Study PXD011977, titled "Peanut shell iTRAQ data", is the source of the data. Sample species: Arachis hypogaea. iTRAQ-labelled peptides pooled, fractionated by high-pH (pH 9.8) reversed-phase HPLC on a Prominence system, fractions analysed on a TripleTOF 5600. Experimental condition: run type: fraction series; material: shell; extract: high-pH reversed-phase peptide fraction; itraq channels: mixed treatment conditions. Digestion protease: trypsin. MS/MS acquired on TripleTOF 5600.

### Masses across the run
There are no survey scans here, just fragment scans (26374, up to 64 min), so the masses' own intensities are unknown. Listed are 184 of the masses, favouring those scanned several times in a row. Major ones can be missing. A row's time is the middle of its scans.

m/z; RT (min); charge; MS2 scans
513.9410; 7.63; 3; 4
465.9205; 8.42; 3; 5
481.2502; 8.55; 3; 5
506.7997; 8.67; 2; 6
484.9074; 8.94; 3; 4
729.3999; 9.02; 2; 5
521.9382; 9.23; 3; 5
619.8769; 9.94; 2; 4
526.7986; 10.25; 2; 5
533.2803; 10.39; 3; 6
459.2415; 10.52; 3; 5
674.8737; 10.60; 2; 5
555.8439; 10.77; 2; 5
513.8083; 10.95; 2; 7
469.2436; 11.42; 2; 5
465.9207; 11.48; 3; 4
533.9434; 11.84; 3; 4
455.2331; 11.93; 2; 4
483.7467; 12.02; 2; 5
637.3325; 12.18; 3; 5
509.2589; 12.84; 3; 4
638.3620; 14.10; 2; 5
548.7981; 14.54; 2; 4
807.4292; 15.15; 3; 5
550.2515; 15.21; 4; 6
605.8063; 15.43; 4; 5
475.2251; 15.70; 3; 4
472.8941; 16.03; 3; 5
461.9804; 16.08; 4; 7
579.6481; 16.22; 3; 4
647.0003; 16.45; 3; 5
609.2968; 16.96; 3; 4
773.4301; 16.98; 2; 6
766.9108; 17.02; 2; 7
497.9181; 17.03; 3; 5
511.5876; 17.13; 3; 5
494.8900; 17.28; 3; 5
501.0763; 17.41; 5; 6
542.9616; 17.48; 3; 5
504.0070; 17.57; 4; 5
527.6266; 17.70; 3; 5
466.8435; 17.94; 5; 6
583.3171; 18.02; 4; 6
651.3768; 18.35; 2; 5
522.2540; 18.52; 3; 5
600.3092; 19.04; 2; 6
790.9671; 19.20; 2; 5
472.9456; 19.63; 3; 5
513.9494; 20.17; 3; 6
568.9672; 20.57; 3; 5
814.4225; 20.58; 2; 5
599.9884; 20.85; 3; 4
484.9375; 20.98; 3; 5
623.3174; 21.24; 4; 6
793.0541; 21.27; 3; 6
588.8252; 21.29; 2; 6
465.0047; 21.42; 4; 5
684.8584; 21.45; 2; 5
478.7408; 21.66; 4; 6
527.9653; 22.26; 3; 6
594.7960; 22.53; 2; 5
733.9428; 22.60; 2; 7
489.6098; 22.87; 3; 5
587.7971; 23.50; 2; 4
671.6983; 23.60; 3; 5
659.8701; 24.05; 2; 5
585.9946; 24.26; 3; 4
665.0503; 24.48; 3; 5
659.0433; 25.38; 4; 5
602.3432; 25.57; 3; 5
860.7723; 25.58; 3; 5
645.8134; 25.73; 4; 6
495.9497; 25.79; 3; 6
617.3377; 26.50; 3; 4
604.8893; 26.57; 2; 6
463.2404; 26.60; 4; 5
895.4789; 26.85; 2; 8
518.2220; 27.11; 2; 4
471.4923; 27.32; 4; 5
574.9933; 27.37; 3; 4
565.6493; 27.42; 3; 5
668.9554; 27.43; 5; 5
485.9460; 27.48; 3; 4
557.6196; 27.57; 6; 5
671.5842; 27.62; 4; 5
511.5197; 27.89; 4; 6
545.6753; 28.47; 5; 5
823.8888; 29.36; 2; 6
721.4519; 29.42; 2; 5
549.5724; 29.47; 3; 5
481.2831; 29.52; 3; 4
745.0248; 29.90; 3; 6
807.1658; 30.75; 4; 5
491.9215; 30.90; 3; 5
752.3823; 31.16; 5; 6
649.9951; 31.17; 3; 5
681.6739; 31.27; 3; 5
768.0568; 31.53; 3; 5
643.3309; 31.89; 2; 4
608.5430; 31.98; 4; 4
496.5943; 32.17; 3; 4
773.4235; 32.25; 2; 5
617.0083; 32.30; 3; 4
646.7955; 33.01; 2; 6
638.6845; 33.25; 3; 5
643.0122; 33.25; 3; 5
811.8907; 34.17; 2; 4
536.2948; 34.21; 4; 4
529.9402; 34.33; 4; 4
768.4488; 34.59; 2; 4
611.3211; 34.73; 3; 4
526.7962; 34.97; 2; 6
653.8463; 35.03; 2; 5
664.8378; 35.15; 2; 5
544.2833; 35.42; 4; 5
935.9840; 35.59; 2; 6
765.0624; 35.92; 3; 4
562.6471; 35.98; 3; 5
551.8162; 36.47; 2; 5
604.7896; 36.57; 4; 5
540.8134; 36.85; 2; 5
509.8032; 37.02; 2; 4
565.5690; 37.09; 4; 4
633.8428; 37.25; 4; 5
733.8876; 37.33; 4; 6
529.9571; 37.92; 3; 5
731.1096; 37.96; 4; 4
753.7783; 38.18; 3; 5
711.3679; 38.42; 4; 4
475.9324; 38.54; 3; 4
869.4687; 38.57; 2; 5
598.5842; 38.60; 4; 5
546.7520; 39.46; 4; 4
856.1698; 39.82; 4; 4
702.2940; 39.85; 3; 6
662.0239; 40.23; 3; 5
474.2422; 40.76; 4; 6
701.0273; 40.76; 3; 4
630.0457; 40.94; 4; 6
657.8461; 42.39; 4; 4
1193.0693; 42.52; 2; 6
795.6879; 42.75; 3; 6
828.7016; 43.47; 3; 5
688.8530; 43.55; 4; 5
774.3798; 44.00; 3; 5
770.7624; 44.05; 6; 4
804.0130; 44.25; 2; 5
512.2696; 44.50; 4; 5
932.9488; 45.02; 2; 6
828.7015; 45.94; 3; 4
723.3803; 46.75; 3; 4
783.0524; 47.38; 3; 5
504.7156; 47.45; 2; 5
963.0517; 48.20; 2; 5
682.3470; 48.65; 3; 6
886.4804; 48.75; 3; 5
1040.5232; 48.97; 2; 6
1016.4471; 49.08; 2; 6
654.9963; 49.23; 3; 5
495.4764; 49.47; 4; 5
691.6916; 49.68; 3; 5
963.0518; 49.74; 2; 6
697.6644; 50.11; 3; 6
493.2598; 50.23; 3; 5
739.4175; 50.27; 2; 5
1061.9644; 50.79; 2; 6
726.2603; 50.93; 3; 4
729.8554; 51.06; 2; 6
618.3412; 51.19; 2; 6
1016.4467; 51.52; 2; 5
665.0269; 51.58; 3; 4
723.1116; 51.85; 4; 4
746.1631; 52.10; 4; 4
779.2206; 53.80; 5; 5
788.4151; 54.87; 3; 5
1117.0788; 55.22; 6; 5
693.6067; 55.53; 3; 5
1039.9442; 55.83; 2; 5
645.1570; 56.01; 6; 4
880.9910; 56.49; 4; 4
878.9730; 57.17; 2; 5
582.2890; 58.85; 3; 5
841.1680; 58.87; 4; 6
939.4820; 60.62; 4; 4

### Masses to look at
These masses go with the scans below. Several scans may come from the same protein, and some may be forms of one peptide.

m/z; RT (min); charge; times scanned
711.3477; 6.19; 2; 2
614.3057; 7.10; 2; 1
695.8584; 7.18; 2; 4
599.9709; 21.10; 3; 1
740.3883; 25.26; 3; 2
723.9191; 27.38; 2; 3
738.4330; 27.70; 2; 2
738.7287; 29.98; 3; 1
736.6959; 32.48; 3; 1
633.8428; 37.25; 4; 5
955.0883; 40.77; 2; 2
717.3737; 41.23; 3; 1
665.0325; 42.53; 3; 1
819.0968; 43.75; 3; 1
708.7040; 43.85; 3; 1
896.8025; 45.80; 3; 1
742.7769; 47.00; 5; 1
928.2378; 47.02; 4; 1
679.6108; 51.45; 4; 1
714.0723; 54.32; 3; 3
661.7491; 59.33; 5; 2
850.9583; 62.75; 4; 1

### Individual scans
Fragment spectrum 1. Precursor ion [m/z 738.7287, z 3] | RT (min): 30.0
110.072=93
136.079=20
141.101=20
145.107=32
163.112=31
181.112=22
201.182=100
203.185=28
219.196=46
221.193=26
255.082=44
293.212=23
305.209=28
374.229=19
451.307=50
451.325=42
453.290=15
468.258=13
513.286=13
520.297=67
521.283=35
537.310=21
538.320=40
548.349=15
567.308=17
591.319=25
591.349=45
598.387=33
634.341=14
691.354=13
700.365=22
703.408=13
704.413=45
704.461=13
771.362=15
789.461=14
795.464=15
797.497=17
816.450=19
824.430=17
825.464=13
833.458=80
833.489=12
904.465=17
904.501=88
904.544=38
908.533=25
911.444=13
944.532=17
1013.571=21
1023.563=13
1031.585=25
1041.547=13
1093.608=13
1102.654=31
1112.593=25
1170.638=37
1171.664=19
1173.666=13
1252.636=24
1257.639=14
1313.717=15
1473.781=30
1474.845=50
Ion assignments: y1 451.33 | y2 598.39 | y4 797.50 | y5 944.53 | y6 1031.59 | y8 1173.67 | b2 520.30 | b3 591.35 | b4 704.41 | b5 833.46 | b6 904.50 | b7 1041.55 | b7^2+ 521.28 | b8 1112.59 | y6-H2O 1013.57 | b5-NH3 816.45 | b7-H2O 1023.56 | b10-H2O 1252.64 | b11-H2O^2+ 700.37 | immonium H 110.07 | whole tag 305.21
Likeliest peptide: [+304.2054]-SQALEAHAASFAQFK[+304.2054]
Probability: 0.99
From: Clathrin heavy chain (Ahy_A07g031850, A0A445C5B9)

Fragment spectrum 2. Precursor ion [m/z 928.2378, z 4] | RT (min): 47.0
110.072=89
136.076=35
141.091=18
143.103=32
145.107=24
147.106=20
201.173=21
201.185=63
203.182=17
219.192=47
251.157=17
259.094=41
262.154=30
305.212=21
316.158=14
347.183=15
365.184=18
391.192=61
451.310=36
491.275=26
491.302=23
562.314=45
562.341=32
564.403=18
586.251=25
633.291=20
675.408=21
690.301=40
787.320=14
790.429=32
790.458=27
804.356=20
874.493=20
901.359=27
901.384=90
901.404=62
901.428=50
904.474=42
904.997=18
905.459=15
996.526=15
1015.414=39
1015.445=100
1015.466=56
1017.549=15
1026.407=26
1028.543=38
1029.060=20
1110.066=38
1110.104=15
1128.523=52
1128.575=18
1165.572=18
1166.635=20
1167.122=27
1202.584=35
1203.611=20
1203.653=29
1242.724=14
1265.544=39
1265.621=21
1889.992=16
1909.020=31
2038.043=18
Ion assignments: y2 262.15 | y3 391.19 | y6 690.30 | y7 804.36 | y8 901.40 | y9 1015.45 | y10 1128.52 | y11^2+ 633.29 | b1 491.30 | b3 675.41 | b4 790.43 | b5 904.47 | b6 1017.55 | b8 1203.61 | b12 1909.02 | b13^2+ 1028.54 | b14^2+ 1110.07 | b15^2+ 1166.64 | y5-NH3 586.25 | y7-NH3 787.32 | immonium H 110.07 | immonium Y 136.08 | whole tag 305.21
Likeliest peptide: [+304.2054]-WALDNLADK[+304.2054]GDTFYIIHINPNSPDESR
Probability: 0.99
From: UspA domain-containing protein (Ahy_A04g019444, A0A445DFY6)

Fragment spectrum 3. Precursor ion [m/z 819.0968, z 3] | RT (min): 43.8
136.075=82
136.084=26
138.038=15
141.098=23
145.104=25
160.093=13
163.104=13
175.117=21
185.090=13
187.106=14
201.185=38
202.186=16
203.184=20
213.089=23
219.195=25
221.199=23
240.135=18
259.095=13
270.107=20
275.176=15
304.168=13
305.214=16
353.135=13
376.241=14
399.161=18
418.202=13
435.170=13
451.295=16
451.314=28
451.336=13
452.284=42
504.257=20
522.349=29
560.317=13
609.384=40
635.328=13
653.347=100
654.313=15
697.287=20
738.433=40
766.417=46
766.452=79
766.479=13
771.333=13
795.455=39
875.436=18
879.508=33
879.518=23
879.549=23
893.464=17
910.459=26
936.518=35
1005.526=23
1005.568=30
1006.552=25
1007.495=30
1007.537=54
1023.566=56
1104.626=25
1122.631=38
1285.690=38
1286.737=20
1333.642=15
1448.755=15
Ion assignments: y1 451.31 | y2 522.35 | y3 609.38 | y4 738.43 | y5 795.46 | y6 910.46 | y7 1007.54 | y7^2+ 504.26 | y9 1333.64 | b1 452.28 | b3 653.35 | b4 766.45 | b5 879.52 | b7 1023.57 | b8 1122.63 | b9 1285.69 | b10 1448.76 | y6-NH3 893.46 | b3-H2O 635.33 | b7-H2O 1005.57 | b7-NH3 1006.55 | b8-H2O 1104.63 | SV internal 187.11 | PDG internal 270.11 | immonium Y 136.08
Likeliest peptide: [+304.2054]-FSNLIGSVYYPDGESAK[+304.2054]
Probability: 0.99
From: Ribonuclease (Ahy_B03g063846, A0A444ZY78)

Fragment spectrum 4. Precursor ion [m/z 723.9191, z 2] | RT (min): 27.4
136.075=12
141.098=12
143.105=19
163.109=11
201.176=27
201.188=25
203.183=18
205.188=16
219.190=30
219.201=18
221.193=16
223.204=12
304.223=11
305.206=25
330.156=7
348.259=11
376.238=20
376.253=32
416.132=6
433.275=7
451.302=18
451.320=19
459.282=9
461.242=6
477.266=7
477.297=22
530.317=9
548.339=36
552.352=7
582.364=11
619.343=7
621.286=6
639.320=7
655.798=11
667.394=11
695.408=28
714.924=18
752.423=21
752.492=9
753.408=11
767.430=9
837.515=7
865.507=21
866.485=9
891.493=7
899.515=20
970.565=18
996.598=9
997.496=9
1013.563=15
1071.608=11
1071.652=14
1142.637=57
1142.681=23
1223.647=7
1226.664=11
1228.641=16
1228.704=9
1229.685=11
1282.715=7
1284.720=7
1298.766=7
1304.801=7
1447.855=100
Ion assignments: y1 451.32 | y2 582.36 | y5 899.52 | y6 970.57 | y7 1071.61 | b1 376.25 | b2 477.30 | b3 548.34 | b4 695.41 | b5 752.42 | b6 865.51 | y6-NH3^2+ 477.27 | b2-H2O 459.28 | b3-H2O 530.32 | a1 348.26 | a6 837.52 | precursor-H2O^2+ 714.92
Likeliest peptide: [+304.2054]-ATAFGLMK[+304.2054]
Probability: 0.99
From: Glucose-1-phosphate adenylyltransferase (Ahy_B07g088868, A0A444YFQ5)

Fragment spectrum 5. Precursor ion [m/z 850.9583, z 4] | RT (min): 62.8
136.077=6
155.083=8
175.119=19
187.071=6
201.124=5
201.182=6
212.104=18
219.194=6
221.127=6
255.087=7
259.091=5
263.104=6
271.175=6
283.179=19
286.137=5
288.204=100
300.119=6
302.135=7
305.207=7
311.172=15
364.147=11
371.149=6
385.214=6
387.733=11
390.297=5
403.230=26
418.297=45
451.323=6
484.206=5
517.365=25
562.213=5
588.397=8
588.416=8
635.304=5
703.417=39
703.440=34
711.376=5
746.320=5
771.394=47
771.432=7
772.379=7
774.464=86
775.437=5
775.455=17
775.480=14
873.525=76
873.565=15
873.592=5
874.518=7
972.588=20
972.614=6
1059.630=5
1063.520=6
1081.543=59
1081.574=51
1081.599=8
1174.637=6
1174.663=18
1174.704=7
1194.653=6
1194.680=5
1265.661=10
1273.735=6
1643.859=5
Ion assignments: y1 175.12 | y2 288.20 | y3 403.23 | y7 771.39 | y11 1081.57 | y12 1194.65 | y13 1265.66 | b1 418.30 | b2 517.37 | b3 588.40 | b4 703.44 | b5 774.46 | b6 873.53 | b7 972.61 | b8 1059.63 | b9 1174.66 | b10 1273.74 | y2-NH3 271.18 | b14-H2O 1643.86 | a1 390.30 | PG internal 155.08 | AD internal 187.07 | PGG internal 212.10 | FD internal 263.10 | VSD internal 302.14 | PGGV internal 311.17 | PGVDN[+0.9840] internal 484.21
Likeliest peptide: [+304.2054]-IVADAVVSDVADTTFDLVALPGGVPGVDN[+0.9840]LR
Probability: 0.99
From: DJ-1/PfpI domain-containing protein (Ahy_A07g037274, A0A445CI93)

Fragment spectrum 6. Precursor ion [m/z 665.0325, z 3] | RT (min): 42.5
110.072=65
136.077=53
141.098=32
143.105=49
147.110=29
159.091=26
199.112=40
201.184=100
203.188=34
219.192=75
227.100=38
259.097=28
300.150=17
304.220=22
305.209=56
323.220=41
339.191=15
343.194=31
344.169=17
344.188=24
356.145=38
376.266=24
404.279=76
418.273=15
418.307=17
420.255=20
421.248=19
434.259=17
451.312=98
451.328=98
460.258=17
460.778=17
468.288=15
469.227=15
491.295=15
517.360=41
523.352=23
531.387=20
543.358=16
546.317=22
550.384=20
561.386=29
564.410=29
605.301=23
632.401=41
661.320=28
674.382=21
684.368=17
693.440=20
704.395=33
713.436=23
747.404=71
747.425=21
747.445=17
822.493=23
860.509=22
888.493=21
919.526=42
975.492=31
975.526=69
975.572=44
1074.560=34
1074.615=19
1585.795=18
Ion assignments: y1 451.31 | y2 564.41 | y3 693.44 | y4 822.49 | y5 919.53 | b1 404.28 | b2 517.36 | b3 632.40 | b4 747.43 | b5 860.51 | b6 975.53 | b7 1074.62 | PEE internal 356.15 | PEEL internal 469.23
Likeliest peptide: [+304.2054]-VLDDIDVPEELK[+304.2054]
Probability: 0.99
From: Nucleotidyltransferase (Ahy_B09g099898, A0A444XV17)

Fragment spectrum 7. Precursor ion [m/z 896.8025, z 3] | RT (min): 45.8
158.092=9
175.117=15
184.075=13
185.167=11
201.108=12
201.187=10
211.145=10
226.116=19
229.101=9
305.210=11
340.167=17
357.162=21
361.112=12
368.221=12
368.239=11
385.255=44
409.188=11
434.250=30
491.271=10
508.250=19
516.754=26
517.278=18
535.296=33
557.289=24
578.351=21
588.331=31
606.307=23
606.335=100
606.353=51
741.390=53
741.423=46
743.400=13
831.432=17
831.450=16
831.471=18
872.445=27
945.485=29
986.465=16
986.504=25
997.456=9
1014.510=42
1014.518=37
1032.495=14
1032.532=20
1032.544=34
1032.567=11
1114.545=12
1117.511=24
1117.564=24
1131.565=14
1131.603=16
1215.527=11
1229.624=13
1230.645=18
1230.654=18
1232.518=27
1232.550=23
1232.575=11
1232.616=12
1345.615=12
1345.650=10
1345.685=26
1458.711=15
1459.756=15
Ion assignments: y1 175.12 | y3 385.26 | y6 741.39 | y7 872.45 | y8 986.50 | y9 1117.51 | y10 1232.55 | y11 1345.65 | y12 1458.71 | b1 434.25 | b2 535.30 | b3 606.34 | b5 831.45 | b6 945.49 | b7 1032.53 | b8 1131.60 | b9 1230.65 | y1-NH3 158.09 | y3-NH3 368.22 | y10-NH3 1215.53 | b3-H2O 588.33 | b7-H2O 1014.52 | b8-NH3 1114.55 | a3 578.35 | PQ internal 226.12 | DMN internal 361.11 | whole tag 305.21
Likeliest peptide: [+304.2054]-ETAPQNSVVIIDMNMPMQPLR
Probability: 0.99
From: a variant or close relative of Clathrin heavy chain (Ahy_A07g031850, A0A445C5B9)

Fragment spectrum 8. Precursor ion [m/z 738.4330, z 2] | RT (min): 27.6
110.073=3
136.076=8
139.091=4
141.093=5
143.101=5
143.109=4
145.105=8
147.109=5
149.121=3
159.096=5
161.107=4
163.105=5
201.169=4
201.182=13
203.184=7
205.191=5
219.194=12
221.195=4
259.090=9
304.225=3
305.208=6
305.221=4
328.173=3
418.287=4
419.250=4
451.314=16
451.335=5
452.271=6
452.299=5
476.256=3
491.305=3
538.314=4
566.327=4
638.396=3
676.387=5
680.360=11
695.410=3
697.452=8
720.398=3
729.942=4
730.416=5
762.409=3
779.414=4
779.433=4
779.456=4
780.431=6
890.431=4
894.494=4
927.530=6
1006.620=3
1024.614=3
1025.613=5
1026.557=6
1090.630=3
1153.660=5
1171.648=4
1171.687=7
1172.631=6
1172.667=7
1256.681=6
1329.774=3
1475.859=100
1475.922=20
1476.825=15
Ion assignments: y1 451.31 | y3 697.45 | y6 1024.61 | b2 566.33 | b3 680.36 | b4 779.43 | b4-NH3 762.41 | precursor-NH3^2+ 729.94
Likeliest peptide: [+304.2054]-FNNVFVK[+304.2054]
Probability: 0.40
From: Polyadenylate-binding protein (Ahy_B10g103251, A0A444X3D0), if the peptide is right

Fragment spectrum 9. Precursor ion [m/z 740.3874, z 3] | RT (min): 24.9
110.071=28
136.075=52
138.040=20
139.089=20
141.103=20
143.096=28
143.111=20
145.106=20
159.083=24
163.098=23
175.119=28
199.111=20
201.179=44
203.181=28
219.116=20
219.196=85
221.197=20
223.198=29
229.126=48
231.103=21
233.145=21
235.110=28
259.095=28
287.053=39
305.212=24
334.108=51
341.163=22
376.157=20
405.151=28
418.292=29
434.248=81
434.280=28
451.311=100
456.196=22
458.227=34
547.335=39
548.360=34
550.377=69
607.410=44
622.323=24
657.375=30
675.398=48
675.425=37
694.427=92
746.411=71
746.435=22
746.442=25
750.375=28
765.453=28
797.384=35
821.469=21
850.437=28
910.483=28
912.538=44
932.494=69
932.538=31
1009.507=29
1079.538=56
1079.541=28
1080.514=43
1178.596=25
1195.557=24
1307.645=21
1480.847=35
Ion assignments: y1 451.31 | y2 550.38 | y3 607.41 | y4 694.43 | y6 912.54 | b1 434.25 | b2 547.34 | b3 675.40 | b4 746.44 | b6 932.49 | b7 1079.54 | b8 1178.60 | b9 1307.65 | b3-H2O 657.38 | whole tag 305.21
Likeliest peptide: [+304.2054]-EIQAGEM[+15.9949]VEFASGVK[+304.2054]
Probability: 0.99
From: ATP synthase subunit alpha (atp1, A0A8F2YUP9)

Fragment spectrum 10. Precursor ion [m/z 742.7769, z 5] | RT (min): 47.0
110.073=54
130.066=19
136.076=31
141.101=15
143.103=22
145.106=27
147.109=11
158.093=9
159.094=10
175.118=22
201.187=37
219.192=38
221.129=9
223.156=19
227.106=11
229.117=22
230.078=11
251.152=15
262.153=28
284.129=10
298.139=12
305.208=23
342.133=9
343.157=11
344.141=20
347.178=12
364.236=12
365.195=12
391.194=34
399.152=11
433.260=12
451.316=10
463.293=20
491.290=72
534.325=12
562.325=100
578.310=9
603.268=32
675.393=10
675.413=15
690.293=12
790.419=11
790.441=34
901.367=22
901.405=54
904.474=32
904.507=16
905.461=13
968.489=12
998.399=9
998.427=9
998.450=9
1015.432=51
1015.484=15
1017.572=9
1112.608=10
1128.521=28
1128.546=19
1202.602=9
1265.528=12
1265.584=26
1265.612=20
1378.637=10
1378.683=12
Same neutral mass as scan 2, in a different charge state and at about the same time. The peaks in common include that scan's b5, b6, y2, y3, y6, y8, y9 and y10.
Ion assignments: y1 175.12 | y2 262.15 | y3 391.19 | y5 603.27 | y6 690.29 | y8 901.41 | y9 1015.43 | y10 1128.52 | y11 1265.58 | y12 1378.68 | b1 491.29 | b2 562.33 | b3 675.41 | b4 790.44 | b5 904.47 | b6 1017.57 | b11^2+ 904.51 | y1-NH3 158.09 | y9-NH3 998.43 | a1 463.29 | a2 534.33 | IH-CO internal 223.16 | LD internal 229.12 | DN internal 230.08 | IH internal 251.15 | IIH internal 364.24 | HIN internal 365.20 | immonium H 110.07 | immonium Y 136.08 | immonium W 159.09
Likeliest peptide: [+304.2054]-WALDNLADK[+304.2054]GDTFYIIHINPNSPDESR
Probability: 0.99
From: UspA domain-containing protein (Ahy_A04g019444, A0A445DFY6)

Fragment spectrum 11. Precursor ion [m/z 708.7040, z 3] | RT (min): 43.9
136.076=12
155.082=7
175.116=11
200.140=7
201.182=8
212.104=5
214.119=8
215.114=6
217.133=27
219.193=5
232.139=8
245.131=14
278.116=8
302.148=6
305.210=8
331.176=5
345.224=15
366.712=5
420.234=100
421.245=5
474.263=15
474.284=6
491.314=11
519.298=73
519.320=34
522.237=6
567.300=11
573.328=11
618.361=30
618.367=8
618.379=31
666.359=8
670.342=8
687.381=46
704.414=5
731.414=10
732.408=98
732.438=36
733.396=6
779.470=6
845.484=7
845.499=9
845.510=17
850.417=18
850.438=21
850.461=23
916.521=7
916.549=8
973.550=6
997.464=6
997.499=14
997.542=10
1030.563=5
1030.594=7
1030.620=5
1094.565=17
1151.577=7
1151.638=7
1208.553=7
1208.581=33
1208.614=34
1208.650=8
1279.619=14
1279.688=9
Ion assignments: y1 175.12 | y2 232.14 | y3 345.22 | y4 474.26 | y5 573.33 | y6 687.38 | y7 850.44 | y8 997.50 | y9 1094.57 | y10 1151.58 | y11 1208.61 | y12 1279.62 | b1 420.23 | b2 519.30 | b3 618.38 | b4 732.41 | b5 845.50 | b6 916.55 | b7 973.55 | b8 1030.59 | y2-NH3 215.11 | y6-NH3 670.34 | y10-H2O^2+ 567.30 | a2 491.31 | GP internal 155.08 | GGP internal 212.10 | VN internal 214.12 | GPF internal 302.15 | immonium Y 136.08 | whole tag 305.21
Likeliest peptide: [+304.2054]-DVVNLAGGPFYNVELGR
Probability: 0.99
From: Peroxidase (Ahy_A01g001543, A0A445ENL7)

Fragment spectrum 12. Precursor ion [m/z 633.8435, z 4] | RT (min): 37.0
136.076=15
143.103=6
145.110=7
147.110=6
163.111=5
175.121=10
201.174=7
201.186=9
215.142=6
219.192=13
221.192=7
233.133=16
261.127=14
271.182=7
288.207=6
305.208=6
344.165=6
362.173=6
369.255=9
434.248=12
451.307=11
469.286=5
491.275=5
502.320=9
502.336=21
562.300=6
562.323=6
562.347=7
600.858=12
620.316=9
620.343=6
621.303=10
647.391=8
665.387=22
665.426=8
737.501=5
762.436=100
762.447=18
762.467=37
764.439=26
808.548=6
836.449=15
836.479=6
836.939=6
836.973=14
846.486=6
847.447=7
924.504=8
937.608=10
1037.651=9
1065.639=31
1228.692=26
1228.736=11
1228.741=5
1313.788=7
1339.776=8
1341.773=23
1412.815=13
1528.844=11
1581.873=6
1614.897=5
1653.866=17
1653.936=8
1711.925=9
Ion assignments: y1 175.12 | y2 288.21 | y4 502.34 | y5 665.39 | y6 762.45 | b1 737.50 | b1^2+ 369.26 | b2 808.55 | b3 937.61 | b4 1065.64 | b5 1228.74 | b6 1341.77 | b7 1412.82 | b8^2+ 764.44 | b9 1614.90 | b10^2+ 836.45 | y5-H2O 647.39 | b10-H2O 1653.94 | a4 1037.65 | immonium Y 136.08
Likeliest peptide: [+304.2054]-K[+304.2054]AEQYLADSGVPYTIIR
Probability: 0.99
From: NAD(P)-binding domain-containing protein (Ahy_B02g060727, A0A445AJ72)

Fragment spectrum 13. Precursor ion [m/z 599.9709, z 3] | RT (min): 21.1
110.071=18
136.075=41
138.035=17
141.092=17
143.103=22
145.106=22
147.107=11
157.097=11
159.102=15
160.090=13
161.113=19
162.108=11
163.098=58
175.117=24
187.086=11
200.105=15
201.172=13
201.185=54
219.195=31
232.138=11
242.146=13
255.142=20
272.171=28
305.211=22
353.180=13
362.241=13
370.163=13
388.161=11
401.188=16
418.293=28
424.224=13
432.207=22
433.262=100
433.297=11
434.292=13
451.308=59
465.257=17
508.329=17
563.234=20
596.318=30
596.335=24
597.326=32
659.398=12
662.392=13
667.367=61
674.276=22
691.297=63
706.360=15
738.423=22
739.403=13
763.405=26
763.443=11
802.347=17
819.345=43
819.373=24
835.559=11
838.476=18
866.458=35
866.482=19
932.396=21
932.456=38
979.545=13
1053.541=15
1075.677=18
Ion assignments: y1 175.12 | y2 272.17 | y3 432.21 | y4 563.23 | y5 691.30 | y6 819.37 | y7 932.46 | b2 596.34 | b3 667.37 | b4 738.42 | b5 866.46 | b6 979.55 | y2-NH3 255.14 | y5-NH3 674.28 | y6-NH3 802.35 | QQM internal 388.16 | immonium Y 136.08 | whole tag 305.21
Likeliest peptide: [+304.2054]-QYAAQLQQMC[+57.0215]PR
Probability: 0.99
From: Peroxidase (Ahy_A01g003432, A0A445ETI3)

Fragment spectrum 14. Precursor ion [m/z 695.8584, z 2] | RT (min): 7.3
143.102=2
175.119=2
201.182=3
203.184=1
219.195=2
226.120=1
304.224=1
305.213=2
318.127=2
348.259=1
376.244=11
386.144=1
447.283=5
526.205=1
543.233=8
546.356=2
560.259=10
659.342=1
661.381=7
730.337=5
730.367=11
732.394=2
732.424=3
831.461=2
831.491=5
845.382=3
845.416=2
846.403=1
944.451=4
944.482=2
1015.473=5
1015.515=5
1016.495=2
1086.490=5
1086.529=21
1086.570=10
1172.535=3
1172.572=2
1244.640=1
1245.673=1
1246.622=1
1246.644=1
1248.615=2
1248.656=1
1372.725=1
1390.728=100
Ion assignments: y1 175.12 | y4 560.26 | y5 659.34 | y6 730.37 | y7 845.38 | y8 944.45 | y9 1015.52 | b1 376.24 | b2 447.28 | b3 546.36 | b4 661.38 | b5 732.42 | b6 831.49 | y2-NH3 318.13 | y4-NH3 543.23 | a1 348.26 | whole tag 305.21
Likeliest peptide: [+304.2054]-AAVDAVPQC[+57.0215]R
Probability: 0.99
From: Peroxidase (Ahy_A01g003432, A0A445ETI3)

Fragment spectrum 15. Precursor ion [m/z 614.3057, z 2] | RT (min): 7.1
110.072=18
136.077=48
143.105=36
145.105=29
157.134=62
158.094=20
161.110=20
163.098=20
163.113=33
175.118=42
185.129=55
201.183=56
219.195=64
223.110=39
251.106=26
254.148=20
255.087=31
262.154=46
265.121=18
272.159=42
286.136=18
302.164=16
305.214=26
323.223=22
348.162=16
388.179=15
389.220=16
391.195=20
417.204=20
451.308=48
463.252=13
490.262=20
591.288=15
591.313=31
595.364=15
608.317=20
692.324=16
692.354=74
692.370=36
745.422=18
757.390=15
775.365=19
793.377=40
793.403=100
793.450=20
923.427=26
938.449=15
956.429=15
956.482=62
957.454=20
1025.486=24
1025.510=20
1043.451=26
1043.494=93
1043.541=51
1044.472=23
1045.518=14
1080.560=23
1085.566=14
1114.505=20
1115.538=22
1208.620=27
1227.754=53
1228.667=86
Ion assignments: y1 175.12 | y2 262.15 | y3 391.20 | y4 490.26 | y5 591.31 | y6 692.35 | y7 793.40 | y8 956.48 | y9 1043.49 | b2 185.13 | b3 272.16 | y1-NH3 158.09 | y8-H2O 938.45 | y9-H2O 1025.49 | b3-H2O 254.15 | a2 157.13 | immonium Y 136.08
Likeliest peptide: LASYTTTVESR
Probability: 0.99
From: DJ-1/PfpI domain-containing protein (Ahy_A07g037274, A0A445CI93)

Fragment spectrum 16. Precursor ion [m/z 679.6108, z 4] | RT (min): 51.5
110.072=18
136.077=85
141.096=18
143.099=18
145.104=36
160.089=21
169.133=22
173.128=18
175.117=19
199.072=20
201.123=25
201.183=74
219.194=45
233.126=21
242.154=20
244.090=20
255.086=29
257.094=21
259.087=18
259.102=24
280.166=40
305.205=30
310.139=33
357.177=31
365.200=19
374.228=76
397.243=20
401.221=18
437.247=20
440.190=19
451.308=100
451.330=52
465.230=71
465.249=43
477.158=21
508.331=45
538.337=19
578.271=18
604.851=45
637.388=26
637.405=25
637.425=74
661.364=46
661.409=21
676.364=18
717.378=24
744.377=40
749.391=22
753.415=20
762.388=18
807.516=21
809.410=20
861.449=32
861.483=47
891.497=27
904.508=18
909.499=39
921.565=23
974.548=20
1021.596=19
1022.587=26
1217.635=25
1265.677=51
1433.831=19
Ion assignments: y3 637.43 | y5 807.52 | y6 921.57 | b1 465.25 | b3 661.36 | b5 861.48 | b6 974.55 | b8 1217.64 | a1 437.25 | LQD internal 357.18 | PVTV internal 397.24 | immonium Y 136.08
Likeliest peptide: [+304.2054]-C[+57.0215]PVTVLQDYSEVVNGISVK[+304.2054]
Probability: 0.90
From: Uncharacterized protein (Ahy_B05g074262, A0A444YYD4)

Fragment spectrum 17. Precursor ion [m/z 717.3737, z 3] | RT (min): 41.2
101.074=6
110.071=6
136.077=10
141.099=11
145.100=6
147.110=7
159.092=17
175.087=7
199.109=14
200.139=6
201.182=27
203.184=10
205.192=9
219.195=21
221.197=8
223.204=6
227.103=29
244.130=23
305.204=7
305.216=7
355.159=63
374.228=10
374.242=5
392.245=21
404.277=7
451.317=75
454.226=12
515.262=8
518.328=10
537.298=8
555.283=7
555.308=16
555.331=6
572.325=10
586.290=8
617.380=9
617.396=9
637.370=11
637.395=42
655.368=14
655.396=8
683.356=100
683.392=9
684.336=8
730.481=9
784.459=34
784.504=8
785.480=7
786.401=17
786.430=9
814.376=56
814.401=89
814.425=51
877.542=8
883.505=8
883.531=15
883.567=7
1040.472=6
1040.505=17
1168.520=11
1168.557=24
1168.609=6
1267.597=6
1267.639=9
Ion assignments: y1 451.32 | y2 637.40 | y3 784.46 | y4 883.53 | b1 392.25 | b2 555.31 | b3 683.36 | b4 814.40 | b6 1040.51 | b7 1168.56 | b8 1267.64 | b2-H2O 537.30 | a3 655.37 | PE-CO internal 199.11 | PE internal 227.10 | PEQ internal 355.16 | PEQV internal 454.23 | immonium Y 136.08 | immonium W 159.09
Likeliest peptide: [+304.2054]-SYQMPEQVVFWK[+304.2054]
Probability: 0.99
From: Clathrin heavy chain (Ahy_A07g031850, A0A445C5B9)

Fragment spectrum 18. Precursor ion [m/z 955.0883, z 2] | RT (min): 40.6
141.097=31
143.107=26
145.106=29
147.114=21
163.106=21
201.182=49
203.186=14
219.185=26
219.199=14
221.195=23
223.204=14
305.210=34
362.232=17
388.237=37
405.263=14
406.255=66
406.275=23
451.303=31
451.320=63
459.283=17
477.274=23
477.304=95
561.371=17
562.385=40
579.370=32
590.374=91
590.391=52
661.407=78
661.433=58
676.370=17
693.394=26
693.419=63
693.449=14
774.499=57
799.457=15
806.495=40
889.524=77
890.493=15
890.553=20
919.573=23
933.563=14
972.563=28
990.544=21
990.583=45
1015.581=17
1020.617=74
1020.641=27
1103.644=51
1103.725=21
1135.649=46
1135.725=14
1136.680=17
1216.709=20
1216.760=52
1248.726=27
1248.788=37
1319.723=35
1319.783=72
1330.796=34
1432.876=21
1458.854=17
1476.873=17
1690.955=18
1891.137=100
Ion assignments: y1 451.32 | y2 579.37 | y3 693.42 | y4 806.50 | y5 919.57 | y6 1020.64 | y7 1135.65 | y8 1248.73 | y9 1319.78 | y10 1432.88 | b1 406.26 | b2 477.30 | b3 590.37 | b4 661.41 | b5 774.50 | b6 889.52 | b7 990.58 | b8 1103.64 | b9 1216.76 | b10 1330.80 | b11 1458.85 | b2-H2O 459.28 | b7-H2O 972.56 | a3 562.39 | whole tag 305.21
Likeliest peptide: [+304.2054]-TAIAIDTILNQK[+304.2054]
Probability: 0.99
From: ATP synthase subunit alpha (atp1, A0A8F2YUP9)

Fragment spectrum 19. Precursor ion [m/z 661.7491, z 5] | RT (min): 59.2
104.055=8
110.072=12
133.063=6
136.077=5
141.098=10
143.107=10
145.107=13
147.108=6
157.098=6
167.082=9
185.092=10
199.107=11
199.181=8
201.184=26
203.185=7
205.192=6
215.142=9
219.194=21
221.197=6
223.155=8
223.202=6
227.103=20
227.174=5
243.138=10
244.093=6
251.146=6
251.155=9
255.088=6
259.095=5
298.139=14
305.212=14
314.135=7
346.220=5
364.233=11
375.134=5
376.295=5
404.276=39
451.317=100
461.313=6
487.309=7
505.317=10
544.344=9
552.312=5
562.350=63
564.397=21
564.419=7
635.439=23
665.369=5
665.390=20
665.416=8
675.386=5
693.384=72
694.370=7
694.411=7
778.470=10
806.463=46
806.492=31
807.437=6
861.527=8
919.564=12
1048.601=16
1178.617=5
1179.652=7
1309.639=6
Ion assignments: y1 451.32 | y2 564.40 | y3 635.44 | y5 861.53 | b1 404.28 | b3 562.35 | b4 693.38 | b5 806.46 | b6 919.56 | b7 1048.60 | b8 1179.65 | b2-H2O 487.31 | b3-H2O 544.34 | b4-H2O 675.39 | a4 665.39 | SP-CO internal 157.10 | SP-H2O internal 167.08 | SP internal 185.09 | PE-CO internal 199.11 | LL-CO internal 199.18 | PE internal 227.10 | LL internal 227.17 | DQ internal 244.09 | PEA internal 298.14 | ESP internal 314.14 | LHL internal 364.23 | MDQ internal 375.13 | immonium M 104.06 | immonium H 110.07 | whole tag 305.21
Likeliest peptide: [+304.2054]-VTGMLLEMDQTEVLHLLESPEALK[+304.2054]
Probability: 0.90
From: Polyadenylate-binding protein (Ahy_B10g103251, A0A444X3D0)

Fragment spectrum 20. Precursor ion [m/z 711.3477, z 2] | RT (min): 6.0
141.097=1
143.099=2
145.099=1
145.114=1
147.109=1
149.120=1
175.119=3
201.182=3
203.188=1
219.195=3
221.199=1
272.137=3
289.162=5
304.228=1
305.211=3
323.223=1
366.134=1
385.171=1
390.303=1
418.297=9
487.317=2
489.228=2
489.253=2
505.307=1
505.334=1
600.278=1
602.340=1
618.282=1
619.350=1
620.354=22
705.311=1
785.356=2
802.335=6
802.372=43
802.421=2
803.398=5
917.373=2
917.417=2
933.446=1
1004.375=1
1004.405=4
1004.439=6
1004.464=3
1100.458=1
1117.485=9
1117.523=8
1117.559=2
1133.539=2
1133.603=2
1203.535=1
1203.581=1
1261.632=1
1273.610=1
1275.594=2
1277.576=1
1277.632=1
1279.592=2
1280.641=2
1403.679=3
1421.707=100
Ion assignments: y1 175.12 | y2 289.16 | y5 618.28 | y6 705.31 | y7 802.37 | y9 1004.44 | b1 418.30 | b2 505.33 | b3 620.35 | y2-NH3 272.14 | y5-H2O 600.28 | y7-NH3 785.36 | b2-H2O 487.32 | b3-H2O 602.34 | a1 390.30 | PSEA internal 385.17 | whole tag 305.21
Likeliest peptide: [+304.2054]-LSDPSEAENR
Probability: 0.99
From: DJ-1/PfpI domain-containing protein (Ahy_A07g037274, A0A445CI93)

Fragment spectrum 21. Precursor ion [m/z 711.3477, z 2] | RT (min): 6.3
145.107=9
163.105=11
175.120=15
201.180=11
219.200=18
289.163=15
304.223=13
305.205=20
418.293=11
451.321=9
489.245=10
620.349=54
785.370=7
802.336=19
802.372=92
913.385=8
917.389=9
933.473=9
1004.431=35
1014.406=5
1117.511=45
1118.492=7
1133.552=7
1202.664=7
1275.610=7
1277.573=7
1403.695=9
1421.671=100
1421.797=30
Same precursor as scan 20 and at about the same time. Recurring here: that scan's b1, b3, y1, y2, y7 and y9.
Ion assignments: y1 175.12 | y2 289.16 | y4 489.25 | y7 802.37 | y8 917.39 | y9 1004.43 | b1 418.29 | b3 620.35 | b6 933.47 | b8 1133.55
Likeliest peptide: [+304.2054]-LSDPSEAENR
Probability: 0.99
From: DJ-1/PfpI domain-containing protein (Ahy_A07g037274, A0A445CI93)

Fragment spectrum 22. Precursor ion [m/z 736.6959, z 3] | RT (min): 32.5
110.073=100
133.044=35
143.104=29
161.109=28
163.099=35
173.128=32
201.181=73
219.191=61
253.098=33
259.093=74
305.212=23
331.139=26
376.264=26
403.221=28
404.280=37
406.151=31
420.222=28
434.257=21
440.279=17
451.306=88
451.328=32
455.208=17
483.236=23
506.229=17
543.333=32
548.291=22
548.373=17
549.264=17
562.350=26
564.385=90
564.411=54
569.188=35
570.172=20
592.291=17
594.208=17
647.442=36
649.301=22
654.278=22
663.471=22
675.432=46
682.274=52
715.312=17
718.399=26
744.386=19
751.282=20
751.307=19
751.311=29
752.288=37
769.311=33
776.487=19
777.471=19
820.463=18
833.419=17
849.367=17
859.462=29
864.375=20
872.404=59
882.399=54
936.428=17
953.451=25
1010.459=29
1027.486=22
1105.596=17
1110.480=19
Ion assignments: y2 564.41 | y3 663.47 | y5^2+ 440.28 | y13^2+ 820.46 | b2 253.10 | b5 569.19 | b6 682.27 | b7 769.31 | b8 882.40 | b10 1010.46 | b7-H2O 751.31 | b7-NH3 752.29 | b8-H2O 864.38 | immonium H 110.07 | whole tag 305.21
Likeliest peptide: DHSDNLSLAGDGFDTVIK[+304.2054]
Probability: 0.99
From: Peroxidase (Ahy_A01g003432, A0A445ETI3)

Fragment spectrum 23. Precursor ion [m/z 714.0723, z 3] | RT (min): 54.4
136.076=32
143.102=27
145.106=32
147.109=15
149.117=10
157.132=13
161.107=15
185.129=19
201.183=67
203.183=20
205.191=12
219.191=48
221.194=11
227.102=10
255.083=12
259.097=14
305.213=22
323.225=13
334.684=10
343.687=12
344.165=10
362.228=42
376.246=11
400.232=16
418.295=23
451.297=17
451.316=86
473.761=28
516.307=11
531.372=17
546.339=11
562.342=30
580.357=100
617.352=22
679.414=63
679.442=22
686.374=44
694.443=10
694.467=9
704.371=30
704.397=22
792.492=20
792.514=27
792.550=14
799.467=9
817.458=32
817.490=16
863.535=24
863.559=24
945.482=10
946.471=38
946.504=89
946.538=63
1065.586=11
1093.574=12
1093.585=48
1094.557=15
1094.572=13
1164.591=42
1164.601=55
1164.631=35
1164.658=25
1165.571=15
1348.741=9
Ion assignments: y1 451.32 | y2 580.36 | y3 679.44 | y4 792.51 | y5 863.56 | b1 362.23 | b3 516.31 | b4 617.35 | b5 704.40 | b6 817.46 | b7 946.50 | b8 1093.59 | b9 1164.63 | b11 1348.74 | y2-H2O 562.34 | b5-H2O 686.37 | b6-H2O 799.47 | a8 1065.59 | whole tag 305.21
Likeliest peptide: [+304.2054]-GPGTSIEFALAIVEK[+304.2054]
Probability: 0.99
From: DJ-1/PfpI domain-containing protein (Ahy_A07g037274, A0A445CI93)

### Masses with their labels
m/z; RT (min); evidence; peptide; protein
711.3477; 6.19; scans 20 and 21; [+304.2054]-LSDPSEAENR; DJ-1/PfpI domain-containing protein (A0A445CI93)
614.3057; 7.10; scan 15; LASYTTTVESR; DJ-1/PfpI domain-containing protein (A0A445CI93)
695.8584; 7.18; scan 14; [+304.2054]-AAVDAVPQC[+57.0215]R; Peroxidase (A0A445ETI3)
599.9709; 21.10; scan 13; [+304.2054]-QYAAQLQQMC[+57.0215]PR; Peroxidase (A0A445ETI3)
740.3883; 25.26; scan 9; [+304.2054]-EIQAGEM[+15.9949]VEFASGVK[+304.2054]; atp1
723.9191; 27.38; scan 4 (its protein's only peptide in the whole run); [+304.2054]-ATAFGLMK[+304.2054]; Glucose-1-phosphate adenylyltransferase (A0A444YFQ5) (rests on one peptide)
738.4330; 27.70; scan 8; [+304.2054]-FNNVFVK[+304.2054] (only a guess); Polyadenylate-binding protein (A0A444X3D0), if the peptide is right
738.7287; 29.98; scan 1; [+304.2054]-SQALEAHAASFAQFK[+304.2054]; Clathrin heavy chain (A0A445C5B9)
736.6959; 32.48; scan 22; DHSDNLSLAGDGFDTVIK[+304.2054]; Peroxidase (A0A445ETI3)
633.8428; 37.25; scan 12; [+304.2054]-K[+304.2054]AEQYLADSGVPYTIIR; NAD(P)-binding domain-containing protein (A0A445AJ72)
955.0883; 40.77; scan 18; [+304.2054]-TAIAIDTILNQK[+304.2054]; atp1
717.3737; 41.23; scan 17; [+304.2054]-SYQMPEQVVFWK[+304.2054]; Clathrin heavy chain (A0A445C5B9)
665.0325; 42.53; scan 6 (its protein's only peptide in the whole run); [+304.2054]-VLDDIDVPEELK[+304.2054]; Nucleotidyltransferase (A0A444XV17) (rests on one peptide)
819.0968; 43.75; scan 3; [+304.2054]-FSNLIGSVYYPDGESAK[+304.2054]; Ribonuclease (A0A444ZY78)
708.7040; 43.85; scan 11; [+304.2054]-DVVNLAGGPFYNVELGR; Peroxidase (A0A445ENL7)
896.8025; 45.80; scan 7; [+304.2054]-ETAPQNSVVIIDMNMPMQPLR; a variant or close relative of Clathrin heavy chain (A0A445C5B9)
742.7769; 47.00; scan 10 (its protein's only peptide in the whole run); [+304.2054]-WALDNLADK[+304.2054]GDTFYIIHINPNSPDESR; UspA domain-containing protein (A0A445DFY6) (rests on one peptide)
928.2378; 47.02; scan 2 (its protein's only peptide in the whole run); [+304.2054]-WALDNLADK[+304.2054]GDTFYIIHINPNSPDESR; UspA domain-containing protein (A0A445DFY6) (rests on one peptide)
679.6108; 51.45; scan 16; [+304.2054]-C[+57.0215]PVTVLQDYSEVVNGISVK[+304.2054]; Uncharacterized protein (A0A444YYD4)
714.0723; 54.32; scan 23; [+304.2054]-GPGTSIEFALAIVEK[+304.2054]; DJ-1/PfpI domain-containing protein (A0A445CI93)
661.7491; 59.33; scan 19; [+304.2054]-VTGMLLEMDQTEVLHLLESPEALK[+304.2054]; Polyadenylate-binding protein (A0A444X3D0)
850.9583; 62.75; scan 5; [+304.2054]-IVADAVVSDVADTTFDLVALPGGVPGVDN[+0.9840]LR; DJ-1/PfpI domain-containing protein (A0A445CI93)

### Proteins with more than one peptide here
- Scans 1, 7 and 17: 3 peptides of Clathrin heavy chain (Ahy_A07g031850, A0A445C5B9) or of its close relatives.
- Scans 5, 15, 20, 21 and 23: 4 peptides of DJ-1/PfpI domain-containing protein (Ahy_A07g037274, A0A445CI93). These scans cover residues 92-122, 173-183, 377-386 and 398-412 of its 431 residues.
- Scans 9 and 18: 2 peptides of ATP synthase subunit alpha (atp1, A0A8F2YUP9). These scans cover residues 48-62 and 178-189 of its 507 residues.
- Scans 13, 14 and 22: 3 peptides of Peroxidase (Ahy_A01g003432, A0A445ETI3). These scans cover residues 92-109, 112-121 and 224-235 of its 325 residues.